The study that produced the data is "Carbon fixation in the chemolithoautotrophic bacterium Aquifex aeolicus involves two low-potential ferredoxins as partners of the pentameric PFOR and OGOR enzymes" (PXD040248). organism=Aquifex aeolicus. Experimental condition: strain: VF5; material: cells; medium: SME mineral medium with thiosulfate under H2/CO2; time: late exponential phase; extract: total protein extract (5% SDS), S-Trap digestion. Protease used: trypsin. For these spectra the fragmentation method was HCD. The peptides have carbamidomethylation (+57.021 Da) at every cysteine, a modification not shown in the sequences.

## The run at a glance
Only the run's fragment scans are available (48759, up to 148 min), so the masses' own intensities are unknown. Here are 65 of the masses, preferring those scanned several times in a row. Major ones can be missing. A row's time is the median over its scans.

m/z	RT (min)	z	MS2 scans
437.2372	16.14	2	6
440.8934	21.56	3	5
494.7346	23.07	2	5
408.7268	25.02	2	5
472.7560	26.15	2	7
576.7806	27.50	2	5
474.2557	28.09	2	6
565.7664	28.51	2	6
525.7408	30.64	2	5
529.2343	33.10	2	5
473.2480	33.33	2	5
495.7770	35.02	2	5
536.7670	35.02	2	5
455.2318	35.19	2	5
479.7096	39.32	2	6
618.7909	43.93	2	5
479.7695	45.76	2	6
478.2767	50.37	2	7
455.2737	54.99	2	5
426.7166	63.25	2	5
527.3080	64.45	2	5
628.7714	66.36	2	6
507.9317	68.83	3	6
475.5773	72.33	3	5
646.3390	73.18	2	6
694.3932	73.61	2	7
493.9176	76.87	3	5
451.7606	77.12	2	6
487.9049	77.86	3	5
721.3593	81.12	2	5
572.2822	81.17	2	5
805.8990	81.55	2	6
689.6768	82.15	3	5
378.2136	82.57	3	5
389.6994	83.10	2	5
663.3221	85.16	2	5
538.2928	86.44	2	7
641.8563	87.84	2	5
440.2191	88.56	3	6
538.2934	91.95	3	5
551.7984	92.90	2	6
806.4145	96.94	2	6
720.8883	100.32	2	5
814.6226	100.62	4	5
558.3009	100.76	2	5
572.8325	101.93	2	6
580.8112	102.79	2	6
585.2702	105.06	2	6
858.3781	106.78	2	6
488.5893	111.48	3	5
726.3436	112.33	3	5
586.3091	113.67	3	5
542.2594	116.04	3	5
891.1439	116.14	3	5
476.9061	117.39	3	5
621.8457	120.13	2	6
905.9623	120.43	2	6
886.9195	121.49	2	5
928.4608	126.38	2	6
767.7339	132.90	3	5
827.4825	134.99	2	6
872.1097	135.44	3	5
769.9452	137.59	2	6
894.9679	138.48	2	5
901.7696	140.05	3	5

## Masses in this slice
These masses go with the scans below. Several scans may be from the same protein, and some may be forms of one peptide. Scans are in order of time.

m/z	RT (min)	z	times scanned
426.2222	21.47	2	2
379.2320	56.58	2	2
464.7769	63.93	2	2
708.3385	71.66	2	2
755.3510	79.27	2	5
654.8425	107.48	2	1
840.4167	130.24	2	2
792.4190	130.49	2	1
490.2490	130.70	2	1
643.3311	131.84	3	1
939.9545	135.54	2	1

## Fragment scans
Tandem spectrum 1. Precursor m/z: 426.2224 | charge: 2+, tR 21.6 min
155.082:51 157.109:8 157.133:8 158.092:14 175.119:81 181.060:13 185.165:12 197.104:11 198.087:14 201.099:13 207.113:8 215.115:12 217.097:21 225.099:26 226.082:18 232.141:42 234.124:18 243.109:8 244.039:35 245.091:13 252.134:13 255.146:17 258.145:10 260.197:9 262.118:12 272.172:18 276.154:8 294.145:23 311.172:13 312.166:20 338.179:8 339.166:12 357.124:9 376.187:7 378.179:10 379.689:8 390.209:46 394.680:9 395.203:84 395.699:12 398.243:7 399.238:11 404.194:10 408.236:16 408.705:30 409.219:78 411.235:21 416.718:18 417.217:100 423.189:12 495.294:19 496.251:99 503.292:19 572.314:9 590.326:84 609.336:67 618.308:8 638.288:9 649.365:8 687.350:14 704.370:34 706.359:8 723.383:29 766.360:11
Assignment: QNLTYGR, 0.99
Source protein: 6-carboxy-5,6,7,8-tetrahydropterin synthase (queD, O66626)
Peak annotations: 417.217 -> precursor-H2O++; 496.251 -> y4+; 395.203 -> y3+; 175.119 -> y1+; 609.336 -> y5+; 232.141 -> y2+; 723.383 -> y6+; 225.099 -> b2-H2O+; 226.082 -> b2-NH3+; 158.092 -> y1-NH3+; 215.115 -> a2+; 339.166 -> b3-NH3+; 378.179 -> y3-NH3+; 243.109 -> b2+; 338.179 -> b3-H2O+; 157.109 -> y1-H2O+; 706.359 -> y6-NH3+
Likely co-fragmented peptide: FNSLSQR/2 at m/z 426.22, with 262.118 -> b2+; 390.209 -> y3+; 503.292 -> y4+; 590.326 -> y5+; 704.370 -> y6+

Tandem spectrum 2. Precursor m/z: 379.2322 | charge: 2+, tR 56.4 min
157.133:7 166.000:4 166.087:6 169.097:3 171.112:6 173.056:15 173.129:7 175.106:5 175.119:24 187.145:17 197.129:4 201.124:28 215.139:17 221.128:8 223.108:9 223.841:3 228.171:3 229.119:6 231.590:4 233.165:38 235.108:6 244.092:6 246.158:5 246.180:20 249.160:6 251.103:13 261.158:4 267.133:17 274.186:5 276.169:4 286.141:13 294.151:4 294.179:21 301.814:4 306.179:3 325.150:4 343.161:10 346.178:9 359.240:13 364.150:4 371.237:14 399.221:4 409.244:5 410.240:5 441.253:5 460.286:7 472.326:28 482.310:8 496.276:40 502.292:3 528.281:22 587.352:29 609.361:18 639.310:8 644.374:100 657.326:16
Assignment: IGDILAR, 0.99
Source protein: Uncharacterized protein (aq_1151, O67220)
Peak annotations: 644.374 -> y6+; 587.352 -> y5+; 472.326 -> y4+; 175.119 -> y1+; 294.179 -> y5++; 359.240 -> y3+; 286.141 -> b3+; 171.112 -> b2+; 246.158 -> y2+; 399.221 -> b4+

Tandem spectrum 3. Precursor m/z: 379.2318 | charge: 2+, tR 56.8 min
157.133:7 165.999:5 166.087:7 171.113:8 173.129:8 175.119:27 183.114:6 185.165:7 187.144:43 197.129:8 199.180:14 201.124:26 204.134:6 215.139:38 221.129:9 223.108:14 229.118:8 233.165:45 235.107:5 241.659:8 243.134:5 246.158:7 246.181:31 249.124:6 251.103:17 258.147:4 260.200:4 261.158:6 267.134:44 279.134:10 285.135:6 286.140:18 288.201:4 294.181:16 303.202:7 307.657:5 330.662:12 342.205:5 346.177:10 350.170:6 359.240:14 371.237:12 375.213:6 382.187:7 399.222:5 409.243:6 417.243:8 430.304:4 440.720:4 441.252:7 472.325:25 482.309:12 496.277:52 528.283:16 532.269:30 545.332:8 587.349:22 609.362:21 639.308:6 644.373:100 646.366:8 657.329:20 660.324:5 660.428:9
The same precursor as scan 2 and at about the same time. The peaks in common include scan 2's b4+, y1+, y2+, y3+, y4+, y5+, y5++ and y6+.
Assignment: IGDILAR, 0.99
Source protein: Uncharacterized protein (aq_1151, O67220)
Peak annotations: 644.373 -> y6+; 175.119 -> y1+; 472.325 -> y4+; 587.349 -> y5+; 286.140 -> b3+; 294.181 -> y5++; 359.240 -> y3+; 171.113 -> b2+; 246.158 -> y2+; 399.222 -> b4+; 342.205 -> int DIL; 258.147 -> a3+

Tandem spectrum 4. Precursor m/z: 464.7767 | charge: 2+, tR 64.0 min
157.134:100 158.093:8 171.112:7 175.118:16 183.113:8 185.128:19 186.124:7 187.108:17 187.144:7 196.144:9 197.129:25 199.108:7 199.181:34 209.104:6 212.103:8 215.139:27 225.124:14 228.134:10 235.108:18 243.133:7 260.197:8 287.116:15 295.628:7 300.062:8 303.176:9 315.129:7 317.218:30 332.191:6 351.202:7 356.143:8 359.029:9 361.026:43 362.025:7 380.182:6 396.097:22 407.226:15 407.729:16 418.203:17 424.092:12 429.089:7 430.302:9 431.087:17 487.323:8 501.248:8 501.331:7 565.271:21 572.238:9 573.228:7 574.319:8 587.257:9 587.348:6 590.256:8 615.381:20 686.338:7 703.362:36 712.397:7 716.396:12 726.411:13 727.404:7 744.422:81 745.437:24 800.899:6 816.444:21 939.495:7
Assignment: AIENAIGIK, 0.99
Source protein: Hydrogenase large subunit (mbhL3, O66988)
Peak annotations: 157.134 -> a2+; 744.422 -> y7+; 317.218 -> y3+; 615.381 -> y6+; 185.128 -> b2+; 726.411 -> y7-H2O+; 430.302 -> y4+; 260.197 -> y2+; 315.129 -> int ENA
Likely co-fragmented peptide: ILEELNAK/2 at m/z 465.27, with 332.191 -> y3+; 574.319 -> y5+; 703.362 -> y6+; 816.444 -> y7+

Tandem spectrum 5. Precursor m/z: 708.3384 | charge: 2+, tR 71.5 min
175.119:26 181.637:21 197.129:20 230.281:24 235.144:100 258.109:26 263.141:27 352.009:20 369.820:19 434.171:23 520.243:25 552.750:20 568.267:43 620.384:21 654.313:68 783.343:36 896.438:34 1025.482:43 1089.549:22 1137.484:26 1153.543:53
Assignment: YVQELEAADYSK, 0.90
Source protein: Hydrogenase large subunit (mbhL3, O66988)
Peak annotations: 235.144 -> a2+; 654.313 -> y6+; 1153.543 -> y10+; 568.267 -> y10-H2O++; 1025.482 -> y9+; 896.438 -> y8+; 263.141 -> b2+; 258.109 -> int QE; 520.243 -> b4+

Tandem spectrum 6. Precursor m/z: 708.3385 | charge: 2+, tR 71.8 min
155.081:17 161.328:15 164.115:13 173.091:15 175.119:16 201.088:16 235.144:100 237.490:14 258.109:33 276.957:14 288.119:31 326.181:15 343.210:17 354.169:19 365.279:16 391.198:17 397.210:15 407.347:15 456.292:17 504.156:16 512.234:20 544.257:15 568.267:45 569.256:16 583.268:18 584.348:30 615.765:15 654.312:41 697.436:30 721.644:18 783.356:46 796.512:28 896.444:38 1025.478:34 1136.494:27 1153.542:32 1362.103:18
The same precursor as scan 5 and at about the same time. The peaks in common include that scan's y6+, y8+, y9+ and y10+.
Assignment: YVQELEAADYSK, 0.99
Source protein: Hydrogenase large subunit (mbhL3, O66988)
Peak annotations: 235.144 -> a2+; 783.356 -> y7+; 568.267 -> y10-H2O++; 654.312 -> y6+; 896.444 -> y8+; 1025.478 -> y9+; 258.109 -> int QE; 1153.542 -> y10+; 512.234 -> y4+; 583.268 -> y5+; 391.198 -> b3+; 201.088 -> int EA; 397.210 -> y3+; 173.091 -> int EA-CO

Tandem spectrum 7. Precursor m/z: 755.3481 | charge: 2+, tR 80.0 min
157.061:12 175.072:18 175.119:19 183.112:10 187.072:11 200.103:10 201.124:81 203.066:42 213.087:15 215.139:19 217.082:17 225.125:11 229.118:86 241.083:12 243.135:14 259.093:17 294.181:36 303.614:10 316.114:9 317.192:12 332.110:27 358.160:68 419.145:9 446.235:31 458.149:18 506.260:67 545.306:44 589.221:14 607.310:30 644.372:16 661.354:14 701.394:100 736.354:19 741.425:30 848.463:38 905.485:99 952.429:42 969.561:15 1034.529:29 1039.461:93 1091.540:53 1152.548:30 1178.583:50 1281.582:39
Assignment: SDESGEGFGVVEAAR, 0.99
Source protein: Hydrogenase large subunit (mbhL3, O66988)
Peak annotations: 701.394 -> y7+; 905.485 -> y9+; 1091.540 -> y11+; 1178.583 -> y12+; 545.306 -> y5+; 203.066 -> b2+; 848.463 -> y8+; 446.235 -> y4+; 1034.529 -> y10+; 332.110 -> b3+; 175.119 -> y1+; 175.072 -> a2+; 458.149 -> b5-H2O+; 217.082 -> int ES; 644.372 -> y6+; 317.192 -> y3+; 187.072 -> int GE; 419.145 -> b4+
Likely co-fragmented peptide: VEELSSEETPDFK/2 at m/z 755.35, with 229.118 -> b2+; 294.181 -> y2+; 358.160 -> b3+; 506.260 -> y4+; 607.310 -> y5+; 736.354 -> y6+; 952.429 -> y8+; 1039.461 -> y9+; 1152.548 -> y10+; 1281.582 -> y11+

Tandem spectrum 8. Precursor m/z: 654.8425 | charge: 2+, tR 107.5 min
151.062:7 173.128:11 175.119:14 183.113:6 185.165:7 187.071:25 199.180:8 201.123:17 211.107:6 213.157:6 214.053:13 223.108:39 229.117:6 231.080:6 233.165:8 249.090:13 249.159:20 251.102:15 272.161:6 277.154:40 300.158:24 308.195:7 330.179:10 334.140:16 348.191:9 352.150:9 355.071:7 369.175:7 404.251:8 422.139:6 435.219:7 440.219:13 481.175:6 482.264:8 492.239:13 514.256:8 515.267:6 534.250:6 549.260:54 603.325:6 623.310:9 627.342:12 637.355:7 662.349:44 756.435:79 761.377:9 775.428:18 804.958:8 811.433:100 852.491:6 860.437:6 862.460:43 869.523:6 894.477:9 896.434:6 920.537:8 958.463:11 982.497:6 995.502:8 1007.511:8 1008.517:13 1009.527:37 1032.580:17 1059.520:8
Assignment: GEIFSIIGGSGSGK, 0.99
Source protein: ABC transporter (abcT12, O67894)
Peak annotations: 549.260 -> y7+; 662.349 -> y8+; 862.460 -> y10+; 1009.527 -> y11+; 187.071 -> b2+; 300.158 -> b3+; 775.428 -> y9+; 492.239 -> y6+; 330.179 -> y4-H2O+; 348.191 -> y4+; 435.219 -> y5+; 272.161 -> a3+; 534.250 -> b5+
Likely co-fragmented peptide: SYTM(ox)PFYSGIK/2 at m/z 655.31, with 251.102 -> b2+; 352.150 -> b3+; 404.251 -> y4+; 811.433 -> y7+; 958.463 -> y8+; 1059.520 -> y9+

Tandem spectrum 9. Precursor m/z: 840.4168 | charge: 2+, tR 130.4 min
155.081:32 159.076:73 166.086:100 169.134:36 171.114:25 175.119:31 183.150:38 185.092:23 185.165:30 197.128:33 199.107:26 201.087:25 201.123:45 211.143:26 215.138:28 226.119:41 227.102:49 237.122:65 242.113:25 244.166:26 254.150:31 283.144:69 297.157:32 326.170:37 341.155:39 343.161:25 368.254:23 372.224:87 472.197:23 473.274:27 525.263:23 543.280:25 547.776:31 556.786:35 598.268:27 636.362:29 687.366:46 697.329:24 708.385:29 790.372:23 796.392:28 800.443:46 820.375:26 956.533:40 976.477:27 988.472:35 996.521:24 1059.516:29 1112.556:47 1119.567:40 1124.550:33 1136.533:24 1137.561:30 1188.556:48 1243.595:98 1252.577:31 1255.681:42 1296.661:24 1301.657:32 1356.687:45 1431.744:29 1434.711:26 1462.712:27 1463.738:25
Assignment: TGTTSLVVTHDMISAF, 0.99
Source protein: ABC transporter (abcT12, O67894)
Peak annotations: 166.086 -> y1+; 1243.595 -> b12+; 159.076 -> b2+; 237.122 -> y2+; 1112.556 -> b11+; 1356.687 -> b13+; 1119.567 -> y10+; 556.786 -> b11++; 1301.657 -> y12-H2O+; 547.776 -> b11-H2O++; 820.375 -> y7+; 343.161 -> b4-H2O+; 242.113 -> b3-H2O+; 543.280 -> b6-H2O+

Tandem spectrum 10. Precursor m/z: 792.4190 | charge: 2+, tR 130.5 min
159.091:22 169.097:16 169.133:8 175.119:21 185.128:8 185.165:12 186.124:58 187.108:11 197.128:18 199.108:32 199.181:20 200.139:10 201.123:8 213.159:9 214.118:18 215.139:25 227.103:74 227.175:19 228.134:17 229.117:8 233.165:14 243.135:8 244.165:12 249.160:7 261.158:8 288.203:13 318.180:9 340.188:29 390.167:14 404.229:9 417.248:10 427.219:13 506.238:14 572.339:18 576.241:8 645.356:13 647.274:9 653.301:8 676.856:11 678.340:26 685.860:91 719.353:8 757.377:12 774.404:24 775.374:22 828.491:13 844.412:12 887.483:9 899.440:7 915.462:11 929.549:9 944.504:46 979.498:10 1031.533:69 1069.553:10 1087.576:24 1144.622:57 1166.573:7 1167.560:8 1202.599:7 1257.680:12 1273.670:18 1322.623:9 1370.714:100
Assignment: NVPELSGLELDELR, 0.99
Source protein: ABC transporter (abcT12, O67894)
Peak annotations: 1370.714 -> y12+; 685.860 -> y12++; 227.103 -> int PE; 1031.533 -> y9+; 186.124 -> a2+; 1144.622 -> y10+; 944.504 -> y8+; 199.108 -> int PE-CO; 340.188 -> int PEL; 215.139 -> int EL-CO; 774.404 -> y6+; 175.119 -> y1+; 197.128 -> int VP; 214.118 -> b2+; 1273.670 -> y11+; 645.356 -> y5+; 427.219 -> int PELS; 288.203 -> y2+; 757.377 -> y6-NH3+; 676.856 -> y12-H2O++; 417.248 -> y3+; 887.483 -> y7+; 243.135 -> int EL; 229.117 -> int LD; 201.123 -> int LS; 169.133 -> int VP-CO

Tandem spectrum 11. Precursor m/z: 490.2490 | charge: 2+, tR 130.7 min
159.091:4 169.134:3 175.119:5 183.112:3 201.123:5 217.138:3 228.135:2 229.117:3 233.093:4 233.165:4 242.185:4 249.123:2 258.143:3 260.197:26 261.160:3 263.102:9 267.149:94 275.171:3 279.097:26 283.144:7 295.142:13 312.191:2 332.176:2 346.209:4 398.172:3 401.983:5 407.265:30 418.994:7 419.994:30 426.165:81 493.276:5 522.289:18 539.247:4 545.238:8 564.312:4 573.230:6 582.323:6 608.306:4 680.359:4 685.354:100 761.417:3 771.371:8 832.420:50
Assignment: FFYDFLK, 0.99
Source protein: 6-carboxy-5,6,7,8-tetrahydropterin synthase (queD, O66626)
Peak annotations: 685.354 -> y5+; 267.149 -> a2+; 426.165 -> int FYD; 832.420 -> y6+; 407.265 -> y3+; 279.097 -> int YD; 260.197 -> y2+; 522.289 -> y4+; 295.142 -> b2+; 263.102 -> int DF; 545.238 -> a4+; 573.230 -> b4+; 242.185 -> y2-H2O+; 233.165 -> int FL-CO; 539.247 -> int YDFL; 261.160 -> int FL

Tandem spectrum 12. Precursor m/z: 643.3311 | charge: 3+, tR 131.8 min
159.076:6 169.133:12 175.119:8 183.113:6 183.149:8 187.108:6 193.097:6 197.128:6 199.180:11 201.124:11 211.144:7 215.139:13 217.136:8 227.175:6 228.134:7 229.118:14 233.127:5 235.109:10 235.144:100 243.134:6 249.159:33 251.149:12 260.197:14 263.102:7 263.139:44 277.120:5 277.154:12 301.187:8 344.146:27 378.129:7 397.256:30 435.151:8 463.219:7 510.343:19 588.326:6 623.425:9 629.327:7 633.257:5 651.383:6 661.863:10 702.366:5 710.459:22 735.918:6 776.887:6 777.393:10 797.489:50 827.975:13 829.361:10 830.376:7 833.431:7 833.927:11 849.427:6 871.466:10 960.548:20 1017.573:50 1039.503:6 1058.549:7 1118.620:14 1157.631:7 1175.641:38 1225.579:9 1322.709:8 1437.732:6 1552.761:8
Assignment: VYIDDFGTGYSSILHLK, 0.99
Source protein: Uncharacterized protein (aq_1151, O67220)
Peak annotations: 235.144 -> a2+; 797.489 -> y7+; 1017.573 -> y9+; 263.139 -> b2+; 1175.641 -> y11+; 249.159 -> int YI-CO; 397.256 -> y3+; 344.146 -> int IDD; 710.459 -> y6+; 960.548 -> y8+; 510.343 -> y4+; 229.118 -> int ID; 260.197 -> y2+; 1118.620 -> y10+; 251.149 -> int LH; 277.154 -> int YI; 199.180 -> int IL-CO; 833.927 -> y15++ isotope; 201.124 -> int SI; 777.393 -> y14++ isotope; 661.863 -> y12++; 235.109 -> int DF-CO; 623.425 -> y5+; 1552.761 -> y14+; 1322.709 -> y12+; 435.151 -> int DDFG; 833.431 -> y15++; 263.102 -> int DF; 1157.631 -> y11-H2O+; 378.129 -> int DDF; 183.113 -> int SI-H2O; 159.076 -> int GT; 227.175 -> int IL; 588.326 -> y11++; 1437.732 -> y13+; 776.887 -> y14++

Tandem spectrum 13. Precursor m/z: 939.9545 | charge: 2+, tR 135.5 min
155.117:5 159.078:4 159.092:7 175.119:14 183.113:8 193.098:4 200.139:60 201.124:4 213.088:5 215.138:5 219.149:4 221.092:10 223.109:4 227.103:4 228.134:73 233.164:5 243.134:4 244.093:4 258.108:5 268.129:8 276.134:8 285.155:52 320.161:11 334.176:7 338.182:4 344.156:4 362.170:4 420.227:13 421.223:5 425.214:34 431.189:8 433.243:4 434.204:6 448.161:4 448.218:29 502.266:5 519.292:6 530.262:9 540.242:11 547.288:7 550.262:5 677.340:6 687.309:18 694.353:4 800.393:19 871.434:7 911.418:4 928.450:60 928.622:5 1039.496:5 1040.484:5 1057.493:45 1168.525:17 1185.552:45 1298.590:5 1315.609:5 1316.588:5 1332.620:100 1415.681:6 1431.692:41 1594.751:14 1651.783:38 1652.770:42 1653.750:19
Assignment: NIGYVFQEGALFDSYR, 0.99
Source protein: ABC transporter (abcT12, O67894)
Peak annotations: 1332.620 -> y11+; 228.134 -> b2+; 928.450 -> y8+; 200.139 -> a2+; 285.155 -> b3+; 1185.552 -> y10+; 1057.493 -> y9+; 1431.692 -> y12+; 1651.783 -> y14+; 425.214 -> y3+; 448.218 -> b4+; 800.393 -> y6+; 687.309 -> y5+; 1168.525 -> y10-NH3+; 1594.751 -> y13+; 175.119 -> y1+; 420.227 -> a4+; 540.242 -> y4+; 320.161 -> int GYV; 221.092 -> int GY; 530.262 -> b5-NH3+; 276.134 -> int FQ; 268.129 -> b3-NH3+; 431.189 -> b4-NH3+; 334.176 -> int IGY; 871.434 -> y7+; 547.288 -> b5+; 519.292 -> a5+; 258.108 -> int QE; 694.353 -> b6+; 193.098 -> int GY-CO; 433.243 -> int IGYV; 338.182 -> y2+; 911.418 -> y8-NH3+

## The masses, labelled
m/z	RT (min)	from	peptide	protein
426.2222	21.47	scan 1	QNLTYGR	queD
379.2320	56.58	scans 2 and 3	IGDILAR	Uncharacterized protein (O67220)
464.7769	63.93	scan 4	AIENAIGIK	mbhL3
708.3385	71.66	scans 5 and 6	YVQELEAADYSK	mbhL3
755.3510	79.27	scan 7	SDESGEGFGVVEAAR	mbhL3
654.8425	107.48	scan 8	GEIFSIIGGSGSGK	abcT12
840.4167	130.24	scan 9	TGTTSLVVTHDMISAF	abcT12
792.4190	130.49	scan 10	NVPELSGLELDELR	abcT12
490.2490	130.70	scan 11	FFYDFLK	queD
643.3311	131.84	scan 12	VYIDDFGTGYSSILHLK	Uncharacterized protein (O67220)
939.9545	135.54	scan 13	NIGYVFQEGALFDSYR	abcT12

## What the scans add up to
- Scans 1 and 11: 2 peptides of 6-carboxy-5,6,7,8-tetrahydropterin synthase (queD, O66626). These scans cover residues 20-26 and 124-130 of its 162 residues.
- Scans 2, 3 and 12: 2 peptides of Uncharacterized protein (aq_1151, O67220). These scans cover residues 458-464 and 710-726 of its 814 residues.
- Scans 4, 5, 6 and 7: 3 peptides of Hydrogenase large subunit (mbhL3, O66988). These scans cover residues 73-81, 246-257 and 335-349 of its 416 residues.
- Scans 8, 9, 10 and 13: 4 peptides of ABC transporter (abcT12, O67894). These scans cover residues 30-43, 67-80, 82-97 and 191-206 of its 253 residues.